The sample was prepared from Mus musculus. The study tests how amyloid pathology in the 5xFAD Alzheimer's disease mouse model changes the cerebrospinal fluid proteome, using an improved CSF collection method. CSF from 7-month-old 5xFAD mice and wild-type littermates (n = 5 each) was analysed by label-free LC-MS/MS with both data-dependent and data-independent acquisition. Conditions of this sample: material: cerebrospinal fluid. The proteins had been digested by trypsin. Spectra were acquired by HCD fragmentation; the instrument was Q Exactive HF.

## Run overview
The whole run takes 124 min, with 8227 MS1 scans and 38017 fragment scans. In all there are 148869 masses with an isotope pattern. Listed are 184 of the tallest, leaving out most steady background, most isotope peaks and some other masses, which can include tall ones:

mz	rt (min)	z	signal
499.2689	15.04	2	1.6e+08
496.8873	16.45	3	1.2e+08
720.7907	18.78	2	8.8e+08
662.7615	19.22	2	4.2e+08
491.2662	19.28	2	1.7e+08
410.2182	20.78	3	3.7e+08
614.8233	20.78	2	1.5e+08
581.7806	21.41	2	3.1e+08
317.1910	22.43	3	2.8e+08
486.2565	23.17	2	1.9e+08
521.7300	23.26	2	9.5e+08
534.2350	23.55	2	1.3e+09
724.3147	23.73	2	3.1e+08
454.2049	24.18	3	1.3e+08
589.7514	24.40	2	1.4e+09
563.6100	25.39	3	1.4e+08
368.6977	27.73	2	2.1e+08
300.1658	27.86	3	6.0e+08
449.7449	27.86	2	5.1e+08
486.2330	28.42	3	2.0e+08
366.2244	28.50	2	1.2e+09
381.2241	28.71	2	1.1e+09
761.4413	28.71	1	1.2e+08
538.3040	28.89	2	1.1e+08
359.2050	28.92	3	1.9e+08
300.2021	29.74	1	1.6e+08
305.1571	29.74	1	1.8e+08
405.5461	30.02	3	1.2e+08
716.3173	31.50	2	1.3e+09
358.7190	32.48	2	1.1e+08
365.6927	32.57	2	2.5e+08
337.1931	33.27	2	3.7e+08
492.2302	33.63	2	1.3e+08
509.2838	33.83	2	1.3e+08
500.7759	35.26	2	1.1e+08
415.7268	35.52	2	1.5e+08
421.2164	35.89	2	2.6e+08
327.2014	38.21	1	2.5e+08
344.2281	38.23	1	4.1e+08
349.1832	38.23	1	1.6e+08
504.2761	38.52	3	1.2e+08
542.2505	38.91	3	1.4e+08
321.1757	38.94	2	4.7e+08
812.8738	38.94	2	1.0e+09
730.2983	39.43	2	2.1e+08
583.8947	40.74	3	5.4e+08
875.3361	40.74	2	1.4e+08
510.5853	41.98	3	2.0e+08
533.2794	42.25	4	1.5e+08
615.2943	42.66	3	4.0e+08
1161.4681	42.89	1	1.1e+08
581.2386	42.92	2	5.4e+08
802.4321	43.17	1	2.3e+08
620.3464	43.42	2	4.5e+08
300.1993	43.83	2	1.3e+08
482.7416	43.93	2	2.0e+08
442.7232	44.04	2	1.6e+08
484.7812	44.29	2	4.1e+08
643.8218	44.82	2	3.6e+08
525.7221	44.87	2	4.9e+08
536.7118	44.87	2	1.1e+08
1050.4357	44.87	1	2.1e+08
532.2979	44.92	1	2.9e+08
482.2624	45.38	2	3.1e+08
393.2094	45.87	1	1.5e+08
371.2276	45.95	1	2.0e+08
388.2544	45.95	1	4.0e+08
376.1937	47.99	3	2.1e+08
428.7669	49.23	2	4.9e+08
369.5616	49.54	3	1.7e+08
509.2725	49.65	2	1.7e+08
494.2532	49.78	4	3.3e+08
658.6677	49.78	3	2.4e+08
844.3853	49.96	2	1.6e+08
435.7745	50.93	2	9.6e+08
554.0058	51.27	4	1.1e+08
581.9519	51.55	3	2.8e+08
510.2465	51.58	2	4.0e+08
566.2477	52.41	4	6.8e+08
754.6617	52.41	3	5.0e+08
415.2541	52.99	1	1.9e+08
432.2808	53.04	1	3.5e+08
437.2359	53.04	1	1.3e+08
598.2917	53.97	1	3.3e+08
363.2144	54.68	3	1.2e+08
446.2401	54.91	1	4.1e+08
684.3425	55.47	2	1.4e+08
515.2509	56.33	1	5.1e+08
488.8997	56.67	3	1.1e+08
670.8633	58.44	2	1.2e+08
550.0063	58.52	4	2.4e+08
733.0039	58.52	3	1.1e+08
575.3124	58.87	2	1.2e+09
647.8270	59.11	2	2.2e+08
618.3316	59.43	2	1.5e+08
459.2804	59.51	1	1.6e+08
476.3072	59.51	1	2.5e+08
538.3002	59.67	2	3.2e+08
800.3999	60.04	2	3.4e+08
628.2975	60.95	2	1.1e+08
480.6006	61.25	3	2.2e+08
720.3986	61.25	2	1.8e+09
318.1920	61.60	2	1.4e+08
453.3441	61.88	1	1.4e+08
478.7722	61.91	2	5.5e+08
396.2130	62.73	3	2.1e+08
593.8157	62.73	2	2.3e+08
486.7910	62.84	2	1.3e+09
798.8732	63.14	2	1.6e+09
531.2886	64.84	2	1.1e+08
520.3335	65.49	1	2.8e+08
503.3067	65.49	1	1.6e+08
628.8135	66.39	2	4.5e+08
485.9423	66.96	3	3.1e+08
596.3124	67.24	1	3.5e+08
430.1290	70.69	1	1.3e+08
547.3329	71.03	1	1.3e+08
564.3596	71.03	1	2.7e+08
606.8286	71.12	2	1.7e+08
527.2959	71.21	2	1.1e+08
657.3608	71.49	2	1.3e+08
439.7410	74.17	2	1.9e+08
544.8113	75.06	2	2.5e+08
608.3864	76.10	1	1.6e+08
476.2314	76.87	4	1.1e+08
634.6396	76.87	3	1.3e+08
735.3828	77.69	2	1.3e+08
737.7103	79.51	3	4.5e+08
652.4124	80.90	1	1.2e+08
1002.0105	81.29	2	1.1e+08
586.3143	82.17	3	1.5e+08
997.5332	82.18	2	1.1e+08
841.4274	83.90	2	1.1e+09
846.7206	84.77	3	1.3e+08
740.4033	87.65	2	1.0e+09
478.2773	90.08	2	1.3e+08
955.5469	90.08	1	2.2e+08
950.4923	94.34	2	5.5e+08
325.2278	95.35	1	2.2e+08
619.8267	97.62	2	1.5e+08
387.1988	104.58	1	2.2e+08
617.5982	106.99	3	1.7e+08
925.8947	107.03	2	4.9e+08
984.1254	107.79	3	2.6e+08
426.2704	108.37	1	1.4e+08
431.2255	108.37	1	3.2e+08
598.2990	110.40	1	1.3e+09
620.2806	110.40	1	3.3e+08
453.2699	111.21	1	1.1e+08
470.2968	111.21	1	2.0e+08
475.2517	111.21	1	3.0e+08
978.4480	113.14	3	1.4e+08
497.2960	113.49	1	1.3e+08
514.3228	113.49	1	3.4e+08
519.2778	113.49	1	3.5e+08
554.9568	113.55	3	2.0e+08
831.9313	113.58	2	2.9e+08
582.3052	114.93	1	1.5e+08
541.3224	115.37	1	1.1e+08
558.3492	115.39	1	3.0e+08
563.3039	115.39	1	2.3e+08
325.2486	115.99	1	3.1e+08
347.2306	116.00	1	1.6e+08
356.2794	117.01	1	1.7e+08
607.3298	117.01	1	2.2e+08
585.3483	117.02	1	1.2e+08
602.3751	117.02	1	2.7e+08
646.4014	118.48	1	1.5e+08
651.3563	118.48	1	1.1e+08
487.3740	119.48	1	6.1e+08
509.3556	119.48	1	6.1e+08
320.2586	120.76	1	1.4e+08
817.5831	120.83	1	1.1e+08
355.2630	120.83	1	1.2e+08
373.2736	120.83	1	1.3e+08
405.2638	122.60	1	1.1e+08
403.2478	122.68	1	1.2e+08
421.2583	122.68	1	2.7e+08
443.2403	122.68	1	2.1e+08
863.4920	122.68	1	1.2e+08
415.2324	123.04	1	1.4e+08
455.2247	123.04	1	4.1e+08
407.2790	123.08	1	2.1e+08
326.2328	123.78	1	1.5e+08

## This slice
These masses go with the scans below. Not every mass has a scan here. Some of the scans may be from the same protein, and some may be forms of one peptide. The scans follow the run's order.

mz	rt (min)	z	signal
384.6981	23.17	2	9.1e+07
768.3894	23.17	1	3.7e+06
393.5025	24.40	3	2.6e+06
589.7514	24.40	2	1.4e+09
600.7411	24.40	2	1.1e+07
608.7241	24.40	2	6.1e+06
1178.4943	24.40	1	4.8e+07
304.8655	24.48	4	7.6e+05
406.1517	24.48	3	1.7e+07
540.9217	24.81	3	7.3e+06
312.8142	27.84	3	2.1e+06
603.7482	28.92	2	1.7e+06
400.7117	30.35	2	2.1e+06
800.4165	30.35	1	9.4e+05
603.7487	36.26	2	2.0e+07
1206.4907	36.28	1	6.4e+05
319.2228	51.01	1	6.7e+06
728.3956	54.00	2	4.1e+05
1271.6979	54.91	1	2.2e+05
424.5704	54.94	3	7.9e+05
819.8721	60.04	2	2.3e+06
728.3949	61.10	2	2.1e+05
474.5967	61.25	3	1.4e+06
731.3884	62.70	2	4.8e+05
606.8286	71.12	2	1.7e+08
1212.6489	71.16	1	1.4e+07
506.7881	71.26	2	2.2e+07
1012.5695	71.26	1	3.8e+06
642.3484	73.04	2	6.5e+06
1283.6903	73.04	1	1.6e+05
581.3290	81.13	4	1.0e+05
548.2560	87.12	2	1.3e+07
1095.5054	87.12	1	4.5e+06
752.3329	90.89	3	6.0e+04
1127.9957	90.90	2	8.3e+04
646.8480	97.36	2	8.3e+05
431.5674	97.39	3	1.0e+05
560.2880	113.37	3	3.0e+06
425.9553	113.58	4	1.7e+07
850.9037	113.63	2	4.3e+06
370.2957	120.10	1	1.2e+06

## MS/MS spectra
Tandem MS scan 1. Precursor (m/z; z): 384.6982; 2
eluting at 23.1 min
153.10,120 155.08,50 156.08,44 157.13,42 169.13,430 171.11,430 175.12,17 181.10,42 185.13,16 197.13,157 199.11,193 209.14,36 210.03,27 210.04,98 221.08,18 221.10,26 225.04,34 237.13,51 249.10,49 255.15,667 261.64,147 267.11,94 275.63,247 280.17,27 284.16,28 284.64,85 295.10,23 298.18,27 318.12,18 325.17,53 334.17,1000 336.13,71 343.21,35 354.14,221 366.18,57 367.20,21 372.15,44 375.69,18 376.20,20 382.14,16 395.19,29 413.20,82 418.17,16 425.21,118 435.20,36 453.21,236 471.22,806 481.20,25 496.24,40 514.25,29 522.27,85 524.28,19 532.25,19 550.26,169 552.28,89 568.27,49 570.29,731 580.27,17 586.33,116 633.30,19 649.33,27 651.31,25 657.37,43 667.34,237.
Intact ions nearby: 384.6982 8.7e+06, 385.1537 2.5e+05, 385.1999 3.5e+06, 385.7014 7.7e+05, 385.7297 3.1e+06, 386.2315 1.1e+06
Candidates:
1. TPVSEHV (firm)
Protein: Albumin (Alb, P07724)
Annotation: 169.13 = PV-CO internal; 171.11 = a2; 181.10 = b2-H2O; 197.13 = PV internal; 199.11 = b2; 237.13 = y2-H2O; 249.10 = EH-H2O internal; 255.15 = y2; 267.11 = EH internal; 280.17 = b3-H2O; 284.16 = PVS internal; 298.18 = b3; 325.17 = y6-H2O^2; 334.17 = y6^2; 336.13 = SEH-H2O internal; 354.14 = SEH internal; 366.18 = y3-H2O; 367.20 = b4-H2O; 375.69 = prec-H2O^2; 413.20 = PVSE internal; 453.21 = y4-H2O; 471.22 = y4; 496.24 = b5-H2O; 514.25 = b5; 550.26 = PVSEH internal; 552.28 = y5-H2O; 570.29 = y5; 633.30 = b6-H2O; 649.33 = y6-H2O; 651.31 = b6; 667.34 = y6

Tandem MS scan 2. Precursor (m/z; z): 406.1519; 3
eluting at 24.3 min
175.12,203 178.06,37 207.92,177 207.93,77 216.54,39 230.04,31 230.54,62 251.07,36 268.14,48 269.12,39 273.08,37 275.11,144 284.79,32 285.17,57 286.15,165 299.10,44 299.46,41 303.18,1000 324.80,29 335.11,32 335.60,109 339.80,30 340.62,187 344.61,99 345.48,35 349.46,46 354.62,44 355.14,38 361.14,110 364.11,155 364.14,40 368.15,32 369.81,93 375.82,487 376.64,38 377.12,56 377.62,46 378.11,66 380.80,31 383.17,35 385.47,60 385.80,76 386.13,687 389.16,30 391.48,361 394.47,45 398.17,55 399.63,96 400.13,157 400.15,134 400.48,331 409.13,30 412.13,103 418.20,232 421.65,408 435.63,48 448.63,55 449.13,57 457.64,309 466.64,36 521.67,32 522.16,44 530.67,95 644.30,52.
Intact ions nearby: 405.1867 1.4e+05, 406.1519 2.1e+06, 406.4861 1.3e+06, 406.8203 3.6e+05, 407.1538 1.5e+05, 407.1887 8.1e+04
Candidates:
1. C[+57.0215]C[+57.0215]TLPEDQR, carrying a calcium ion in place of two protons (+37.947 Da) at an undetermined site (good)
Protein: Albumin (Alb, P07724)
Annotation: 175.12 = y1; 285.17 = y2-H2O; 286.15 = y2-NH3; 299.46 = y7^3; 303.18 = y2; 389.16 = y6-H2O^2; 398.17 = y6^2; 400.15 = prec-H2O^3; 400.48 = prec-NH3^3; 418.20 = y3

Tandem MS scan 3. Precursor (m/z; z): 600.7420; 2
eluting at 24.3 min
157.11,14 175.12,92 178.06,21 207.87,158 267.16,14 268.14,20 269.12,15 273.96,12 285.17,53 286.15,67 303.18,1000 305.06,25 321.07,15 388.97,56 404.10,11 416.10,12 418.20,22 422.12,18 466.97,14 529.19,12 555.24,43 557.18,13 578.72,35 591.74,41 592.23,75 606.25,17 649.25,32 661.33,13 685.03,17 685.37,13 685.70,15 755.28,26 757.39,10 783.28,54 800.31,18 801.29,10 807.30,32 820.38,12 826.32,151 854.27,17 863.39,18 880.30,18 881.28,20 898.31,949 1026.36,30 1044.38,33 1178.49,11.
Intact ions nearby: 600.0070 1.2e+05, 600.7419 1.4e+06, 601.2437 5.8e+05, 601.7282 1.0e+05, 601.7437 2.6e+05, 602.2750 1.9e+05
Relative to scan 2, this peptide measures about 15.96 Da lighter. The peaks in common include that scan's y1, y2 and y3.
Candidates:
1. C[+57.0215]C[+57.0215]TLPEDQR plus a sodium ion in place of a proton (+21.982 Da), site not determined (good)
Protein: Albumin (Alb, P07724)
Annotation: 157.11 = y1-H2O; 175.12 = y1; 285.17 = y2-H2O; 286.15 = y2-NH3; 303.18 = y2; 321.07 = b2; 404.10 = b3-H2O; 418.20 = y3; 422.12 = b3; 591.74 = prec-H2O^2; 592.23 = prec-NH3^2; 649.25 = y5-NH3; 755.28 = a6; 783.28 = b6; 863.39 = y7-NH3; 880.30 = b7-H2O; 898.31 = b7; 1026.36 = b8

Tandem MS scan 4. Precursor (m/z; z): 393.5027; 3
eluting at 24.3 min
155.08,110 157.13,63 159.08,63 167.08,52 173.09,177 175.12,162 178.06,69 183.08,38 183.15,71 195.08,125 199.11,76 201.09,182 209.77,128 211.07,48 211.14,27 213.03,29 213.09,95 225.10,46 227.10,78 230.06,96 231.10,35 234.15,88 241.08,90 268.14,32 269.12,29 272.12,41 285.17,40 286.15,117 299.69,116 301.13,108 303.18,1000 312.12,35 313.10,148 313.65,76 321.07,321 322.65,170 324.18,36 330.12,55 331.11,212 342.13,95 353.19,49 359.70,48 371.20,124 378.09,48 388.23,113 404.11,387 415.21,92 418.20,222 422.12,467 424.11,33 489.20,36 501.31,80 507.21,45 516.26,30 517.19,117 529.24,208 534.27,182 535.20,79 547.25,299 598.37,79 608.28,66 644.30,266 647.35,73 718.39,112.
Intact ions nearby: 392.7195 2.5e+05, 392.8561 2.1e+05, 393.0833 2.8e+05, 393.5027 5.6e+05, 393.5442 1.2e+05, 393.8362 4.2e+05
Against scan 3, the neutral mass is about 21.98 Da lighter. The peaks in common include scan 3's b2, b3, y1, y2 and y3.
Candidates:
1. C[+57.0215]C[+57.0215]TLPEDQR (firm)
Protein: Albumin (Alb, P07724)
Annotation: 175.12 = y1; 183.15 = LP-CO internal; 199.11 = PE-CO internal; 211.14 = LP internal; 227.10 = PE internal; 285.17 = y2-H2O; 286.15 = y2-NH3; 303.18 = y2; 313.65 = y5-H2O^2; 321.07 = b2; 322.65 = y5^2; 342.13 = PED internal; 404.11 = b3-H2O; 418.20 = y3; 422.12 = b3; 507.21 = a4; 517.19 = b4-H2O; 529.24 = y4-H2O; 535.20 = b4; 547.25 = y4; 644.30 = y5
Looks chimeric with: EEAEALYHSK [z=3] - 234.15 = y2; 371.20 = y3; 534.27 = y4; 647.35 = y5; 718.39 = y6

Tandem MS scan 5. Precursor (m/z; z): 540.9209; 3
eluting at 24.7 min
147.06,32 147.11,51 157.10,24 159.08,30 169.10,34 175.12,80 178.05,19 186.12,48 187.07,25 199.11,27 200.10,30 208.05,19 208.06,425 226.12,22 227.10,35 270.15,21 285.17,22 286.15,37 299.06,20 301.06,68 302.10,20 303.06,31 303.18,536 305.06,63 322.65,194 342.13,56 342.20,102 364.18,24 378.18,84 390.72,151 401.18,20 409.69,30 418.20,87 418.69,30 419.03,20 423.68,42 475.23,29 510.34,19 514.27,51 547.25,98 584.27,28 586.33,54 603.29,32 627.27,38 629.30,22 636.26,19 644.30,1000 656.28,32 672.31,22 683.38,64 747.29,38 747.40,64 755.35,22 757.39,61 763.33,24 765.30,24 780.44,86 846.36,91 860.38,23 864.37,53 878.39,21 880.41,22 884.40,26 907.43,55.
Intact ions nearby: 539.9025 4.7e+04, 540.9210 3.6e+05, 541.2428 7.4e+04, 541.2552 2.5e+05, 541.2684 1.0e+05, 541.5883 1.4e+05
Candidates:
1. [+57.0215]-VGTKC[+57.0215]C[+57.0215]TLPEDQR (tentative)
2. VGTK[+57.0215]C[+57.0215]C[+57.0215]TLPEDQR (speculative)
Protein: Albumin (Alb, P07724), if the peptide is right
Annotation for the first candidate: 157.10 = b1; 159.08 = GT internal; 175.12 = y1; 186.12 = a2; 199.11 = PE-CO internal; 227.10 = PE internal; 285.17 = y2-H2O; 286.15 = y2-NH3; 303.18 = y2; 322.65 = y5^2; 342.13 = PED internal; 401.18 = y3-NH3; 418.20 = y3; 423.68 = b7-H2O^2; 547.25 = y4; 603.29 = b5; 627.27 = y5-NH3; 644.30 = y5; 757.39 = y6; 763.33 = b6; 846.36 = b7-H2O; 864.37 = b7

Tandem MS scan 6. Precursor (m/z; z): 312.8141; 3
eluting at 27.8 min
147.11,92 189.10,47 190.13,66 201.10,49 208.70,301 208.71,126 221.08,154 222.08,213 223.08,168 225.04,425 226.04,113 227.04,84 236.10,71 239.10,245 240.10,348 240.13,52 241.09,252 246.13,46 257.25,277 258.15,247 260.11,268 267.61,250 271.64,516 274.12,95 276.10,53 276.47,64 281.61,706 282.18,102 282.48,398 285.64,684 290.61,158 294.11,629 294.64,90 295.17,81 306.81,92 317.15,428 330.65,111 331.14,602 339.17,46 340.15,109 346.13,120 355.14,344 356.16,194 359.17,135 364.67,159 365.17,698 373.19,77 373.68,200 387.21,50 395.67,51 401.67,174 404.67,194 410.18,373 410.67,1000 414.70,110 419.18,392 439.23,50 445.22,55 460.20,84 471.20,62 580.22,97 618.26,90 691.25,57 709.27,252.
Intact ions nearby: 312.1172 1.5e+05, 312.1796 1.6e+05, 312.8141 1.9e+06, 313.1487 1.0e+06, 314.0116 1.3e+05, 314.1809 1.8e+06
Candidates:
1. VC[+57.0215]LLHEK and a calcium ion in place of two protons (+37.947 Da), position not fixed by the fragments (fair)
Protein: Albumin (Alb, P07724), if the peptide is right
Annotation: 147.11 = y1; 260.11 = b2; 306.81 = prec-H2O^3; 330.65 = y5-NH3^2; 339.17 = y5^2; 373.19 = b3; 395.67 = b6^2; 410.18 = y6-H2O^2; 410.67 = y6-NH3^2; 419.18 = y6^2

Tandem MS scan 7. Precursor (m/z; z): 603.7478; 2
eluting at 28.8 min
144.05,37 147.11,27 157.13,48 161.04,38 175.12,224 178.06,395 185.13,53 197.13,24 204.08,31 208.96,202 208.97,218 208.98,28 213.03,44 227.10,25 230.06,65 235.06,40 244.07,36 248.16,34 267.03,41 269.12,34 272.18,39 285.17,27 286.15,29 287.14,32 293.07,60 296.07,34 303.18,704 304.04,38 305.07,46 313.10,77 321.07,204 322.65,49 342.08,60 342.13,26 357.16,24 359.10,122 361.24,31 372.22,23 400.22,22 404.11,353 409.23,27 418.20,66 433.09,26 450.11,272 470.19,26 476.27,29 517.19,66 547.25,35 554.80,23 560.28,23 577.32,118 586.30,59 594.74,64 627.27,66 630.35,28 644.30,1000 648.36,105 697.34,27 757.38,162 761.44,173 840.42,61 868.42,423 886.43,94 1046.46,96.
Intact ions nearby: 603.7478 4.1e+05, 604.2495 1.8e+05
Compared with scan 4, the neutral mass is about 27.99 Da heavier. Recurring here: that scan's b2, y1, y2, y3, y4, y5 and y5^2. Shifted by that mass: that scan's b3 to 450.11.
Candidates:
1. C[+57.0215]C[+57.0215]T[+27.9949]LPEDQR (good)
Protein: Albumin (Alb, P07724)
Annotation: 175.12 = y1; 227.10 = PE internal; 285.17 = y2-H2O; 286.15 = y2-NH3; 293.07 = a2; 303.18 = y2; 321.07 = b2; 322.65 = y5^2; 342.13 = PED internal; 418.20 = y3; 450.11 = b3; 470.19 = PEDQ internal; 547.25 = y4; 594.74 = prec-H2O^2; 627.27 = y5-NH3; 644.30 = y5; 757.38 = y6; 868.42 = y7-H2O; 886.43 = y7; 1046.46 = y8

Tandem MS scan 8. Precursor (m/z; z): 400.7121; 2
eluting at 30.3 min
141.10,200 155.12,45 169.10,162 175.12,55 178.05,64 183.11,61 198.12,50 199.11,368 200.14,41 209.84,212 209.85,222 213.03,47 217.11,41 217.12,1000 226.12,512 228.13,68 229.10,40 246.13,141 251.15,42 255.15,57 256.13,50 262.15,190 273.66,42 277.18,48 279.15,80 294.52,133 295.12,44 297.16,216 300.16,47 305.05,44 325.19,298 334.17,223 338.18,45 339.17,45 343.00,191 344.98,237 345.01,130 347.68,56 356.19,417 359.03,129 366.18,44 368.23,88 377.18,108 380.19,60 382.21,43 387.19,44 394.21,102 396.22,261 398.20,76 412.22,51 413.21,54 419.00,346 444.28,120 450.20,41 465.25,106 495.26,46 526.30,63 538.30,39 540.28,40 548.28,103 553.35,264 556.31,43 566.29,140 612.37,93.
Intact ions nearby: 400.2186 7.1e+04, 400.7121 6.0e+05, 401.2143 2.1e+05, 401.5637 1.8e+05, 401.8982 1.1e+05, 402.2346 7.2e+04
Candidates:
1. APQVSTPT (good)
Protein: Albumin (Alb, P07724)
Annotation: 141.10 = a2; 169.10 = b2; 199.11 = y2-H2O; 217.12 = y2; 279.15 = b3-H2O; 297.16 = b3; 300.16 = y3-H2O; 325.19 = PQV internal; 368.23 = a4; 387.19 = y4-H2O; 396.22 = b4; 412.22 = PQVS internal; 465.25 = b5-H2O; 566.29 = b6-H2O

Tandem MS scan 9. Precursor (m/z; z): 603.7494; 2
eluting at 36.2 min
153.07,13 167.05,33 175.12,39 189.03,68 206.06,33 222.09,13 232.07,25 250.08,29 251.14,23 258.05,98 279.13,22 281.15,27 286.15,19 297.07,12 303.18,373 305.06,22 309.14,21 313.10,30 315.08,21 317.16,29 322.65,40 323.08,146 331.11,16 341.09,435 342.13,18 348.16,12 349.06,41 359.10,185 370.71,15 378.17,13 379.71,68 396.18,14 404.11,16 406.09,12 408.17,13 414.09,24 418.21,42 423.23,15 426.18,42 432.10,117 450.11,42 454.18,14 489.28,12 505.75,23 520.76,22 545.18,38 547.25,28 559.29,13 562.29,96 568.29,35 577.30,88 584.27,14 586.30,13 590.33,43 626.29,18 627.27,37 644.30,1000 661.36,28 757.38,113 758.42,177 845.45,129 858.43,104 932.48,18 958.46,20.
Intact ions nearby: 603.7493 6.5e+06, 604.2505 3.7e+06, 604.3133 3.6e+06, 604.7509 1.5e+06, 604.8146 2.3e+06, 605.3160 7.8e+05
Same precursor as scan 7, but 7 min later. A modification may sit on another residue here, which would move the fragments between the two sites. The peaks in common include that scan's b3, y1, y2, y3, y4, y5, y5^2 and y6.
Candidates:
1. [+27.9949]-C[+57.0215]C[+57.0215]TLPEDQR (good)
Protein: Albumin (Alb, P07724)
Annotation: 175.12 = y1; 189.03 = b1; 286.15 = y2-NH3; 303.18 = y2; 322.65 = y5^2; 342.13 = PED internal; 349.06 = b2; 418.21 = y3; 432.10 = b3-H2O; 450.11 = b3; 545.18 = b4-H2O; 547.25 = y4; 626.29 = y5-H2O; 627.27 = y5-NH3; 644.30 = y5; 757.38 = y6; 858.43 = y7

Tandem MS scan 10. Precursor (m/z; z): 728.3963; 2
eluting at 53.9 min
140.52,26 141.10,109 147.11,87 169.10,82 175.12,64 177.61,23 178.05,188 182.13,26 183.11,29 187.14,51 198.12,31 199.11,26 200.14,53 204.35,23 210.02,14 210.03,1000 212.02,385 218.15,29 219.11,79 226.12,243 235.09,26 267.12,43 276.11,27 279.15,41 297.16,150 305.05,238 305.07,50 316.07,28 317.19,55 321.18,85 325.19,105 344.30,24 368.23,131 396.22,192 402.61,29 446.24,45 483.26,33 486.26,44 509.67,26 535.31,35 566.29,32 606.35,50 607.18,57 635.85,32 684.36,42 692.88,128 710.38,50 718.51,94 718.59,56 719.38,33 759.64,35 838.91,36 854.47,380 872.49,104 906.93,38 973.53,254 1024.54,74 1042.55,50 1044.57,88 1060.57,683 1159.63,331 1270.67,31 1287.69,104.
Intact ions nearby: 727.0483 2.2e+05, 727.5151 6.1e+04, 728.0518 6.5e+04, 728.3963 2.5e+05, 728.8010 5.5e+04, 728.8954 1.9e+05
Compared with scan 8, this peptide measures about 655.37 Da heavier. Recurring here: that scan's b2, b3 and b4. Shifted by that mass: that scan's y2 to 872.49 (y8 here).
Candidates:
1. APQVSTP[+15.9949]TLVEAAR (fair)
Protein: Albumin (Alb, P07724), if the peptide is right
Annotation: 141.10 = a2; 169.10 = b2; 175.12 = y1; 198.12 = PQ-CO internal; 226.12 = PQ internal; 279.15 = b3-H2O; 297.16 = b3; 317.19 = y3; 325.19 = PQV internal; 368.23 = a4; 396.22 = b4; 446.24 = y4; 483.26 = b5; 566.29 = b6-H2O; 684.36 = y13-NH3^2; 692.88 = y13^2; 719.38 = prec-H2O^2; 854.47 = y8-H2O; 872.49 = y8; 973.53 = y9; 1042.55 = y10-H2O; 1060.57 = y10; 1159.63 = y11; 1270.67 = y12-NH3; 1287.69 = y12

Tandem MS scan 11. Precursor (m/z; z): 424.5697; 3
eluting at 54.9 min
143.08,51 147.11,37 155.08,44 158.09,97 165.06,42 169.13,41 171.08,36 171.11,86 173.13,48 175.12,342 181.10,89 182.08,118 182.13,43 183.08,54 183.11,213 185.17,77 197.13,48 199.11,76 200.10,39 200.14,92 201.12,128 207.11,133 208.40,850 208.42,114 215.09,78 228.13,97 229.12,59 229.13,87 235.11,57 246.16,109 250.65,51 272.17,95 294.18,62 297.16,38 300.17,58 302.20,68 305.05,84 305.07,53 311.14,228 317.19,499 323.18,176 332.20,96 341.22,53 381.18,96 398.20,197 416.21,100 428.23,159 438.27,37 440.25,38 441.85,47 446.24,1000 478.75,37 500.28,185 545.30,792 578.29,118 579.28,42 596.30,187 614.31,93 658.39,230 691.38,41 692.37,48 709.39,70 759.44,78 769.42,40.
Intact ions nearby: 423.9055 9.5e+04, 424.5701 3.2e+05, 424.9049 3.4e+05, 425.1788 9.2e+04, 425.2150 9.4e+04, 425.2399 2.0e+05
Candidates:
1. QVSTPTLVEAAR (firm)
Protein: Albumin (Alb, P07724)
Annotation: 143.08 = AA internal; 158.09 = y1-NH3; 171.11 = TP-CO internal; 175.12 = y1; 181.10 = TP-H2O internal; 199.11 = TP internal; 200.14 = a2; 201.12 = VE-CO internal; 228.13 = b2; 229.12 = VE internal; 229.13 = y2-NH3; 246.16 = y2; 297.16 = b3-H2O; 300.17 = y3-NH3; 317.19 = y3; 398.20 = b4-H2O; 416.21 = b4; 428.23 = y4-H2O; 446.24 = y4; 545.30 = y5; 596.30 = b6-H2O; 614.31 = b6; 658.39 = y6; 709.39 = b7-H2O; 759.44 = y7

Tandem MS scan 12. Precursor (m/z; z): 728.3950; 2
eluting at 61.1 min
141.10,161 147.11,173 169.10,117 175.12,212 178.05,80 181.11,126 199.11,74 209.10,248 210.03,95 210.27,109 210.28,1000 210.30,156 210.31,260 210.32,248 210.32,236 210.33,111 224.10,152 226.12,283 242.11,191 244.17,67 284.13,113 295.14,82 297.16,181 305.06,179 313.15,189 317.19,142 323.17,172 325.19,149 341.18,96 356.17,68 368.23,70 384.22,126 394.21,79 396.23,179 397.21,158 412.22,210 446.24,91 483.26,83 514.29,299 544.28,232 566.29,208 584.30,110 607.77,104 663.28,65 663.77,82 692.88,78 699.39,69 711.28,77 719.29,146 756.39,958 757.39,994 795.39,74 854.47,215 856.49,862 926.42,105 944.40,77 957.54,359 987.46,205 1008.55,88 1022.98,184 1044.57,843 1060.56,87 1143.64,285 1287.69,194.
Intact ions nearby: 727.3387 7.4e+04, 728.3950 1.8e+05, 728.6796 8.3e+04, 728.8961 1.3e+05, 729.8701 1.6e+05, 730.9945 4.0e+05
Candidates: unassigned

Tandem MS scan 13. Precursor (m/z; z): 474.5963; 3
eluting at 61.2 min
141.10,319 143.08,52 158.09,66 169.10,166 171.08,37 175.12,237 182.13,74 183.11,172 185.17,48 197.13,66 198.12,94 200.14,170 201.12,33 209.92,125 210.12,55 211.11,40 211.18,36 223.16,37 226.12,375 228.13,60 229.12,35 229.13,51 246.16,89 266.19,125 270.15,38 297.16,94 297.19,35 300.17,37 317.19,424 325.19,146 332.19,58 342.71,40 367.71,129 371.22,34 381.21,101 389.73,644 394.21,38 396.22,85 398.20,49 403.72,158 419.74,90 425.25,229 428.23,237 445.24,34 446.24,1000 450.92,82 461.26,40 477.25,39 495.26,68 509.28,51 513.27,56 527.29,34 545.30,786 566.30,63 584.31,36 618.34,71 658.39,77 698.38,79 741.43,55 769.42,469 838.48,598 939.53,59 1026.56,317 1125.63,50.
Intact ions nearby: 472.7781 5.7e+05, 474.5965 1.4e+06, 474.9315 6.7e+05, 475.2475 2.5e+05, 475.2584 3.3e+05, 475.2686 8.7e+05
Relative to scan 11, this peptide measures about 150.08 Da heavier. The peaks in common include scan 11's y1, y2, y3, y4, y5 and y6.
Candidates:
1. APQVSTPT[-18.0106]LVEAAR (good)
Protein: Albumin (Alb, P07724)
Annotation: 141.10 = a2; 143.08 = AA internal; 158.09 = y1-NH3; 169.10 = b2; 175.12 = y1; 197.13 = T[-18.0106]L internal; 198.12 = PQ-CO internal; 200.14 = QV-CO internal; 201.12 = VE-CO internal; 211.11 = VE-H2O internal; 226.12 = PQ internal; 228.13 = QV internal; 229.12 = VE internal; 229.13 = y2-NH3; 246.16 = y2; 297.16 = b3; 300.17 = y3-NH3; 317.19 = y3; 325.19 = PQV internal; 371.22 = y7^2; 396.22 = b4; 419.74 = y8^2; 428.23 = y4-H2O; 446.24 = y4; 450.92 = y13^3; 461.26 = y9-H2O^2; 513.27 = PQVST internal; 527.29 = y5-H2O; 545.30 = y5; 566.30 = b6-H2O; 584.31 = b6; 618.34 = y12-H2O^2; 658.39 = y6; 741.43 = y7; 838.48 = y8; 939.53 = y9; 1026.56 = y10; 1125.63 = y11

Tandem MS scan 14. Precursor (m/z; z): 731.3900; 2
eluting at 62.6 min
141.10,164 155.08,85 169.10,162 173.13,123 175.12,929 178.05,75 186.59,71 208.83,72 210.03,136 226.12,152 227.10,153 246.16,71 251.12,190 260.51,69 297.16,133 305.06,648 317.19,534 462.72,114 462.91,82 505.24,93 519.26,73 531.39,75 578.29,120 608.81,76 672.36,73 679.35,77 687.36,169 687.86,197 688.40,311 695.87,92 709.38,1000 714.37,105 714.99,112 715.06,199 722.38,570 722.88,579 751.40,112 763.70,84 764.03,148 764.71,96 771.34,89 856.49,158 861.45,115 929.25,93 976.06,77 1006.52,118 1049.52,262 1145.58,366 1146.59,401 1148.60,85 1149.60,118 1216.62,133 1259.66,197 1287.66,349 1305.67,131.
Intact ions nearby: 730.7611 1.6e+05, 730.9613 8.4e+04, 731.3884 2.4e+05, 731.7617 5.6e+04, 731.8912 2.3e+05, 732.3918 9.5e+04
Candidates: unknown

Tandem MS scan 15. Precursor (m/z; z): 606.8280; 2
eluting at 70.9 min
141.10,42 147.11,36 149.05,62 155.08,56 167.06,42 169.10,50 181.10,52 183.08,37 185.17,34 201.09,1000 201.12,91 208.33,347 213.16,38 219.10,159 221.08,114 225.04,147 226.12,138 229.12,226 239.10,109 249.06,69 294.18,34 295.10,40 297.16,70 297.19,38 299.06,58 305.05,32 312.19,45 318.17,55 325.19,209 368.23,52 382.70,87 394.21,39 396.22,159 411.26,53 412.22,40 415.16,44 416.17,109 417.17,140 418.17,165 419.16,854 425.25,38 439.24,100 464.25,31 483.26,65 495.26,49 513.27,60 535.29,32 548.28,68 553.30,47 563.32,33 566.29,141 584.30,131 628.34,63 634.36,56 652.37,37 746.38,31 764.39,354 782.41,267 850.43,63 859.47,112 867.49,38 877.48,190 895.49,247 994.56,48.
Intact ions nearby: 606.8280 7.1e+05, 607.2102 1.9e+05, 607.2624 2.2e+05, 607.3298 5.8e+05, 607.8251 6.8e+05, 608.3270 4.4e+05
Relative to scan 8, the neutral mass is about 412.23 Da heavier. Shared peaks include that scan's b2, b3 and b4.
Candidates:
1. APQVSTPTLVEA (firm)
Protein: Albumin (Alb, P07724)
Annotation: 141.10 = a2; 169.10 = b2; 201.09 = y2-H2O; 219.10 = y2; 294.18 = PTL-H2O internal; 297.16 = b3; 312.19 = PTL internal; 318.17 = y3; 325.19 = PQV internal; 368.23 = a4; 396.22 = b4; 411.26 = PTLV internal; 412.22 = PQVS internal; 483.26 = b5; 513.27 = PQVST internal; 566.29 = b6-H2O; 584.30 = b6; 764.39 = b8-H2O; 782.41 = b8; 867.49 = a9; 877.48 = b9-H2O; 895.49 = b9; 994.56 = b10

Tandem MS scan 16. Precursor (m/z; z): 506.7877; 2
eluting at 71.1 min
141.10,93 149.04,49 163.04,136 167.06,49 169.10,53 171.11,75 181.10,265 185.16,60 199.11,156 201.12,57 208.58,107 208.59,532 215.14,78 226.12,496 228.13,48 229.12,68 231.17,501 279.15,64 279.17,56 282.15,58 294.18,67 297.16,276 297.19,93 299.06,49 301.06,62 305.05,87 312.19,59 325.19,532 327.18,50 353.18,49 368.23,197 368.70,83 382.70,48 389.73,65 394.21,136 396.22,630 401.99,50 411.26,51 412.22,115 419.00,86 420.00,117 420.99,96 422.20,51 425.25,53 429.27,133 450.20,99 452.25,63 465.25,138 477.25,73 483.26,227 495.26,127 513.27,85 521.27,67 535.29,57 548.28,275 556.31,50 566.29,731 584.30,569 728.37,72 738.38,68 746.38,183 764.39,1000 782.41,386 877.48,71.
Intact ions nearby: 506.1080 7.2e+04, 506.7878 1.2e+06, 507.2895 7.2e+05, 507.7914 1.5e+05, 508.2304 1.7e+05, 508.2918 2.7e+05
Compared with scan 15, this peptide measures about 200.08 Da lighter. Shared peaks include scan 15's b2, b3, b4, b5, b6 and b8.
Candidates:
1. APQVSTPTLV (firm)
Protein: Albumin (Alb, P07724)
Annotation: 141.10 = a2; 169.10 = b2; 171.11 = TP-CO internal; 181.10 = TP-H2O internal; 199.11 = TP internal; 215.14 = TL internal; 226.12 = PQ internal; 228.13 = QV internal; 231.17 = y2; 279.15 = b3-H2O; 294.18 = PTL-H2O internal; 297.16 = b3; 312.19 = PTL internal; 325.19 = PQV internal; 368.23 = a4; 396.22 = b4; 411.26 = y4-H2O; 412.22 = PQVS internal; 429.27 = y4; 465.25 = b5-H2O; 483.26 = b5; 513.27 = PQVST internal; 556.31 = a6; 566.29 = b6-H2O; 584.30 = b6; 764.39 = b8-H2O; 782.41 = b8; 877.48 = b9-H2O

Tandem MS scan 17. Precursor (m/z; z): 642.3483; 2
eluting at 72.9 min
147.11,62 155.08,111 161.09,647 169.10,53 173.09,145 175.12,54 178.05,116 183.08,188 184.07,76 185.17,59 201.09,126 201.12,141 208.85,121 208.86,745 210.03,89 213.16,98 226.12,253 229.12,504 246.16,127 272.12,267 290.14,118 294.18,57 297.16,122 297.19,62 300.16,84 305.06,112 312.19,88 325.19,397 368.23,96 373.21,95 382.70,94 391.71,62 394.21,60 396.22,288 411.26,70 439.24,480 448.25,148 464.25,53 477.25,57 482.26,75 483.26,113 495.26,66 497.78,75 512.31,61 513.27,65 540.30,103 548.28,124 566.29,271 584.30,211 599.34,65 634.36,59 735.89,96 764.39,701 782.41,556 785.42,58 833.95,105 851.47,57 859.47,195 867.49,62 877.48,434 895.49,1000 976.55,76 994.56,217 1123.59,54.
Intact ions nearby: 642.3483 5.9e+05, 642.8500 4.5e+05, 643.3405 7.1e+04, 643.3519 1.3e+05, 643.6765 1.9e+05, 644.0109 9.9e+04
Against scan 15, this peptide measures about 71.04 Da heavier. Recurring here: that scan's b2, b3, b4, b5, b6, b8, b9 and b10. Moved by the same mass: that scan's y2 to 290.14 (y3 here).
Candidates:
1. APQVSTPTLVEAA (firm)
Protein: Albumin (Alb, P07724)
Annotation: 161.09 = y2; 169.10 = b2; 173.09 = EA-CO internal; 183.08 = EA-H2O internal; 185.17 = LV-CO internal; 201.09 = EA internal; 201.12 = VE-CO internal; 213.16 = LV internal; 226.12 = PQ internal; 229.12 = VE internal; 272.12 = y3-H2O; 290.14 = y3; 294.18 = PTL-H2O internal; 297.16 = b3; 300.16 = TPT internal; 312.19 = PTL internal; 325.19 = PQV internal; 368.23 = a4; 396.22 = b4; 411.26 = PTLV internal; 483.26 = b5; 513.27 = PQVST internal; 540.30 = PTLVE internal; 566.29 = b6-H2O; 584.30 = b6; 764.39 = b8-H2O; 782.41 = b8; 867.49 = a9; 877.48 = b9-H2O; 895.49 = b9; 976.55 = b10-H2O; 994.56 = b10; 1123.59 = b11

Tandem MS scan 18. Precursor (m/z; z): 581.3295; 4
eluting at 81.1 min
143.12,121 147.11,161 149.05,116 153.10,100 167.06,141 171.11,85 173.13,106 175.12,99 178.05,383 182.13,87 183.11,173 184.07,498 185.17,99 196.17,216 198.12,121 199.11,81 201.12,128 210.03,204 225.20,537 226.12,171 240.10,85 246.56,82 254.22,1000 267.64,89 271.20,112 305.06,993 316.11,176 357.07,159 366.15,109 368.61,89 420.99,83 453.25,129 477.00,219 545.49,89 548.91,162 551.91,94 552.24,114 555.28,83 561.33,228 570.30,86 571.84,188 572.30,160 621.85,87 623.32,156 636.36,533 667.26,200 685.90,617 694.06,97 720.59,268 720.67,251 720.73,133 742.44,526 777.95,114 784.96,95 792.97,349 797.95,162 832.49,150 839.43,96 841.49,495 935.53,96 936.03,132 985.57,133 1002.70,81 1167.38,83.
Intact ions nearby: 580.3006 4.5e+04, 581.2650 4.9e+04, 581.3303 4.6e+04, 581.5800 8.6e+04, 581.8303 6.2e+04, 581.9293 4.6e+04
Candidates:
1. [+57.0215]-APQVSTPTLVEAARNLGRVGTK (speculative)
Protein: Albumin (Alb, P07724), if the peptide is right
Annotation: 147.11 = y1; 198.12 = a2; 226.12 = b2; 453.25 = b4; 561.33 = y16^3; 571.84 = y11^2; 623.32 = b6-H2O; 636.36 = y12^2; 685.90 = y13^2; 742.44 = y14^2; 792.97 = y15^2; 832.49 = y16-H2O^2; 839.43 = b8; 841.49 = y16^2; 935.53 = y18^2; 936.03 = y18^2+i

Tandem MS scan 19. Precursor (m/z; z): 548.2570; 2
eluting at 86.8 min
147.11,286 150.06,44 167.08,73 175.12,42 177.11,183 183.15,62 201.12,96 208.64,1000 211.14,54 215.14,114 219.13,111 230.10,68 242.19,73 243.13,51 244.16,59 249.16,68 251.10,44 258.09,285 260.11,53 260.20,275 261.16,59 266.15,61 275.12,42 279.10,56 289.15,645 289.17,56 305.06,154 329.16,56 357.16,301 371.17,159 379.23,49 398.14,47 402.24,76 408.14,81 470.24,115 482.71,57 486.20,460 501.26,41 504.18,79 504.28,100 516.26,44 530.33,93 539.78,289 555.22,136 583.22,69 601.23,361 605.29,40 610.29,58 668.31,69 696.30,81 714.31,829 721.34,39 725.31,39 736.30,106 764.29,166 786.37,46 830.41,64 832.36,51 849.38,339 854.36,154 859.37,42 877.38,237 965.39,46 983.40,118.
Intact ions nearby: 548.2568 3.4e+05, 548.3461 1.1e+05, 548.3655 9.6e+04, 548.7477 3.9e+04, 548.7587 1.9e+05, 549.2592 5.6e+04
Candidates:
1. LPC[+57.0215]VEDYLS (firm)
Protein: Albumin (Alb, P07724)
Annotation: 183.15 = a2; 201.12 = y2-H2O; 211.14 = b2; 219.13 = y2; 371.17 = b3; 470.24 = b4; 696.30 = b6-H2O; 714.31 = b6; 849.38 = a7; 859.37 = b7-H2O; 877.38 = b7

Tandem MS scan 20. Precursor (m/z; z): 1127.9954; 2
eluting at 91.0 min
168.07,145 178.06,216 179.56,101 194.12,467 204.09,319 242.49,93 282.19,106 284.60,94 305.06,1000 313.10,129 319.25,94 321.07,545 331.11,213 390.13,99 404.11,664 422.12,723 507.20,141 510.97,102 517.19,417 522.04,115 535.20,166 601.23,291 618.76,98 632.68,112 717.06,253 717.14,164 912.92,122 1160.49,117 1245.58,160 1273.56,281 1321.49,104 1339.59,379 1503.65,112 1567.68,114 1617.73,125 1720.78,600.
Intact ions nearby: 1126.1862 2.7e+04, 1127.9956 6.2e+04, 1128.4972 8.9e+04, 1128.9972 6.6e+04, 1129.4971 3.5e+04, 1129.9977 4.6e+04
Against scan 4, this peptide measures about 1076.49 Da heavier. The peaks in common include scan 4's b2, b3 and b4. Moved by the same mass: scan 4's y5 to 1720.78 (y14 here).
Candidates:
1. C[+57.0215]C[+57.0215]TLPEDQRLPC[+57.0215]VEDYLS (good)
Protein: Albumin (Alb, P07724)
Annotation: 321.07 = b2; 404.11 = b3-H2O; 422.12 = b3; 507.20 = a4; 517.19 = b4-H2O; 535.20 = b4; 601.23 = PC[+57.0215]VED internal; 1160.49 = b9; 1245.58 = a10; 1273.56 = b10; 1720.78 = y14

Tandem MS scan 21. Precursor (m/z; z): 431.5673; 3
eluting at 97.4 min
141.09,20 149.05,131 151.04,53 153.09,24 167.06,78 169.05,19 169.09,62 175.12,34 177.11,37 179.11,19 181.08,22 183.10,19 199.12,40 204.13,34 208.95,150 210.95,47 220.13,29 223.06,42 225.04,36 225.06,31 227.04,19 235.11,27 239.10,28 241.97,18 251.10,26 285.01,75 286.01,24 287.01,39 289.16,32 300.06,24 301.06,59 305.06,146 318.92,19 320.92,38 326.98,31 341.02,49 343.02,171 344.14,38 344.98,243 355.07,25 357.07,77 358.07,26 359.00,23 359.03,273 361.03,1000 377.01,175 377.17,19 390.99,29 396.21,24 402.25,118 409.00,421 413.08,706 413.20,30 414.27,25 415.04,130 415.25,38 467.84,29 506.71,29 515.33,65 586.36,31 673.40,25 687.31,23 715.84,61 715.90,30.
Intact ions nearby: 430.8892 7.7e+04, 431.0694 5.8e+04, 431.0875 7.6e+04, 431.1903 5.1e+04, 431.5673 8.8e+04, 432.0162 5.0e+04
Candidates:
1. VEDYLSAILNR (good)
Protein: Albumin (Alb, P07724)
Annotation: 175.12 = y1; 289.16 = y2; 344.14 = b3; 402.25 = y3; 515.33 = y4; 586.36 = y5; 673.40 = y6

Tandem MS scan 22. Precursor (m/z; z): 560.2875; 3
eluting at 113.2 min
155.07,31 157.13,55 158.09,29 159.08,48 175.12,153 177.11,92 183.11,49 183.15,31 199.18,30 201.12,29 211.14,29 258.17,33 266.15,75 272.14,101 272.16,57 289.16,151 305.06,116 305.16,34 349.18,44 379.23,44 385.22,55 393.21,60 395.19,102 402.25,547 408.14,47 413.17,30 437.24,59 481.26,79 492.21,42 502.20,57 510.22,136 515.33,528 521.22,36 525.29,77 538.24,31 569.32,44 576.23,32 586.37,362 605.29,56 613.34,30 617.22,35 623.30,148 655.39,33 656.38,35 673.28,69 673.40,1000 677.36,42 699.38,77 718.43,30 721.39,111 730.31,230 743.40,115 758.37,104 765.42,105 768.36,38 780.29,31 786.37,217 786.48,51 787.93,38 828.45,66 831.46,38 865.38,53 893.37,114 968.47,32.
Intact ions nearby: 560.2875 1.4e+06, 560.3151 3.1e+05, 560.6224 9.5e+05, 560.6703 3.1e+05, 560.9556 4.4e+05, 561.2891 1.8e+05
Against scan 21, the neutral mass is about 386.16 Da heavier. The peaks in common include scan 21's y1, y2, y3, y4, y5 and y6. Shifted by that mass: scan 21's b3 to 730.31 (b6 here).
Candidates:
1. LP[+15.9949]C[+57.0215]VEDYLSAILNR (tentative)
Protein: Albumin (Alb, P07724), if the peptide is right
Annotation: 158.09 = y1-NH3; 159.08 = SA internal; 175.12 = y1; 183.11 = LS-H2O internal; 201.12 = LS internal; 258.17 = y4^2; 272.14 = y2-NH3; 272.16 = LSA internal; 289.16 = y2; 385.22 = y3-NH3; 402.25 = y3; 408.14 = EDY internal; 502.20 = P[+15.9949]C[+57.0215]VE internal; 515.33 = y4; 521.22 = EDYL internal; 586.37 = y5; 617.22 = P[+15.9949]C[+57.0215]VED internal; 655.39 = y6-H2O; 656.38 = y6-NH3; 673.40 = y6; 730.31 = b6; 780.29 = P[+15.9949]C[+57.0215]VEDY internal; 786.48 = y7; 865.38 = a7; 893.37 = b7

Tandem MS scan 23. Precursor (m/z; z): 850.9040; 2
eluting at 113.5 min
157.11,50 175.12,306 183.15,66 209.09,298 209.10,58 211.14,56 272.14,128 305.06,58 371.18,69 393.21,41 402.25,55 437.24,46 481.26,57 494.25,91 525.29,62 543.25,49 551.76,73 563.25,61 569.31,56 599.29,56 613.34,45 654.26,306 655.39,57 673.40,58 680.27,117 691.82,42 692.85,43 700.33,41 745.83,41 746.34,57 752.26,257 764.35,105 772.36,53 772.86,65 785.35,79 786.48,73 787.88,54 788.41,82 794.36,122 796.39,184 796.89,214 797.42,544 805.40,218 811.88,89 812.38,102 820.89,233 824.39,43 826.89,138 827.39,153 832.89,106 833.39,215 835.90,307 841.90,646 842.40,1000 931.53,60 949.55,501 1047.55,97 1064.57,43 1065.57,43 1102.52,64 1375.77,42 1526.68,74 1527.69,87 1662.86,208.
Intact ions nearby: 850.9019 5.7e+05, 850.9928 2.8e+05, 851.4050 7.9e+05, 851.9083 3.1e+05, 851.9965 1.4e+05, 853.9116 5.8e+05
Against scan 21, this peptide measures about 408.11 Da heavier. Recurring here: that scan's y1, y3 and y6. Moved by the same mass: that scan's b3 to 752.26 (b6 here).
Candidates:
1. LPC[+57.0215]VEDYLSAILNR with a calcium ion in place of two protons (+37.947 Da); the site is not settled (good)
Protein: Albumin (Alb, P07724)
Annotation: 157.11 = y1-H2O; 175.12 = y1; 183.15 = a2; 211.14 = b2; 272.14 = y2-NH3; 371.18 = b3; 402.25 = y3; 543.25 = y9-NH3^2; 551.76 = y9^2; 599.29 = b5; 655.39 = y6-H2O; 673.40 = y6; 745.83 = y12^2; 746.34 = y12^2+i; 752.26 = b6; 785.35 = y13-H2O^2; 786.48 = y7; 794.36 = y13^2; 841.90 = prec-H2O^2; 842.40 = prec-H2O^2+i; 931.53 = y8-H2O; 949.55 = y8; 1102.52 = y9; 1526.68 = b13; 1527.69 = b13+i

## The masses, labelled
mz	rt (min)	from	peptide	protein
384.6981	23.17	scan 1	TPVSEHV	Alb
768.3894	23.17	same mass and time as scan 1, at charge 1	TPVSEHV	Alb
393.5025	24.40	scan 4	C[+57.0215]C[+57.0215]TLPEDQR	Alb
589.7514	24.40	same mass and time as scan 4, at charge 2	C[+57.0215]C[+57.0215]TLPEDQR	Alb
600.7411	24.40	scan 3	C[+57.0215]C[+57.0215]TLPEDQR with a sodium ion in place of a proton (+21.982 Da); the site is not settled	Alb
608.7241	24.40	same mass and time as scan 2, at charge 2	C[+57.0215]C[+57.0215]TLPEDQR and a calcium ion in place of two protons (+37.947 Da), position not fixed by the fragments	Alb
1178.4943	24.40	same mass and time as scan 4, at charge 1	C[+57.0215]C[+57.0215]TLPEDQR	Alb
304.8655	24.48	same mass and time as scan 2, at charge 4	C[+57.0215]C[+57.0215]TLPEDQR + a calcium ion in place of two protons (+37.947 Da) (site open)	Alb
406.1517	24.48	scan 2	C[+57.0215]C[+57.0215]TLPEDQR with a calcium ion in place of two protons (+37.947 Da); the site is not settled	Alb
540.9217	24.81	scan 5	[+57.0215]-VGTKC[+57.0215]C[+57.0215]TLPEDQR (only a guess)	Alb, if the peptide is right
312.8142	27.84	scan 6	VC[+57.0215]LLHEK, carrying a calcium ion in place of two protons (+37.947 Da) at an undetermined site (uncertain)	Alb, if the peptide is right
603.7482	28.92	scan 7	C[+57.0215]C[+57.0215]T[+27.9949]LPEDQR	Alb
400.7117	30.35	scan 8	APQVSTPT	Alb
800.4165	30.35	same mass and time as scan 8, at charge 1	APQVSTPT	Alb
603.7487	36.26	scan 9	[+27.9949]-C[+57.0215]C[+57.0215]TLPEDQR	Alb
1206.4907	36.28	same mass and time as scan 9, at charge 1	[+27.9949]-C[+57.0215]C[+57.0215]TLPEDQR	Alb
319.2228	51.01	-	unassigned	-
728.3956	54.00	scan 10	APQVSTP[+15.9949]TLVEAAR (uncertain)	Alb, if the peptide is right
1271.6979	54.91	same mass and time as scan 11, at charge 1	QVSTPTLVEAAR	Alb
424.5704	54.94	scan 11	QVSTPTLVEAAR	Alb
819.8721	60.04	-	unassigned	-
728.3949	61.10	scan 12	unassigned	-
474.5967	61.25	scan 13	APQVSTPT[-18.0106]LVEAAR	Alb
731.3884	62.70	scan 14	unassigned	-
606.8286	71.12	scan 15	APQVSTPTLVEA	Alb
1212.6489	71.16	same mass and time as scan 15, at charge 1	APQVSTPTLVEA	Alb
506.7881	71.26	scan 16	APQVSTPTLV	Alb
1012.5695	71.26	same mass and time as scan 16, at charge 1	APQVSTPTLV	Alb
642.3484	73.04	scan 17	APQVSTPTLVEAA	Alb
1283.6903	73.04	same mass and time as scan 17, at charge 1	APQVSTPTLVEAA	Alb
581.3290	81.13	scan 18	[+57.0215]-APQVSTPTLVEAARNLGRVGTK (only a guess)	Alb, if the peptide is right
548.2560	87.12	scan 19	LPC[+57.0215]VEDYLS	Alb
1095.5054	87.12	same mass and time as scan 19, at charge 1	LPC[+57.0215]VEDYLS	Alb
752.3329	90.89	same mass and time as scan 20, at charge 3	C[+57.0215]C[+57.0215]TLPEDQRLPC[+57.0215]VEDYLS	Alb
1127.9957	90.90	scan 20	C[+57.0215]C[+57.0215]TLPEDQRLPC[+57.0215]VEDYLS	Alb
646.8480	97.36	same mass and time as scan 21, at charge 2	VEDYLSAILNR	Alb
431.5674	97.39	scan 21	VEDYLSAILNR	Alb
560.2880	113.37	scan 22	LP[+15.9949]C[+57.0215]VEDYLSAILNR (uncertain)	Alb, if the peptide is right
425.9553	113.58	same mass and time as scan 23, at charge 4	LPC[+57.0215]VEDYLSAILNR with a calcium ion in place of two protons (+37.947 Da) (unlocalised)	Alb
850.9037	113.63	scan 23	LPC[+57.0215]VEDYLSAILNR and a calcium ion in place of two protons (+37.947 Da), position not fixed by the fragments	Alb
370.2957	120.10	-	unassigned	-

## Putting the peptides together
- Scans 1, 2, 3, 4, 7, 8, 9, 11, 13, 15, 16, 17, 19, 20, 21 and 23: 12 peptides of Albumin (Alb, P07724). These scans cover residues 439-452, 461-483 and 491-497 of its 608 residues. Scans 5, 6, 10, 18 and 22 may belong here too.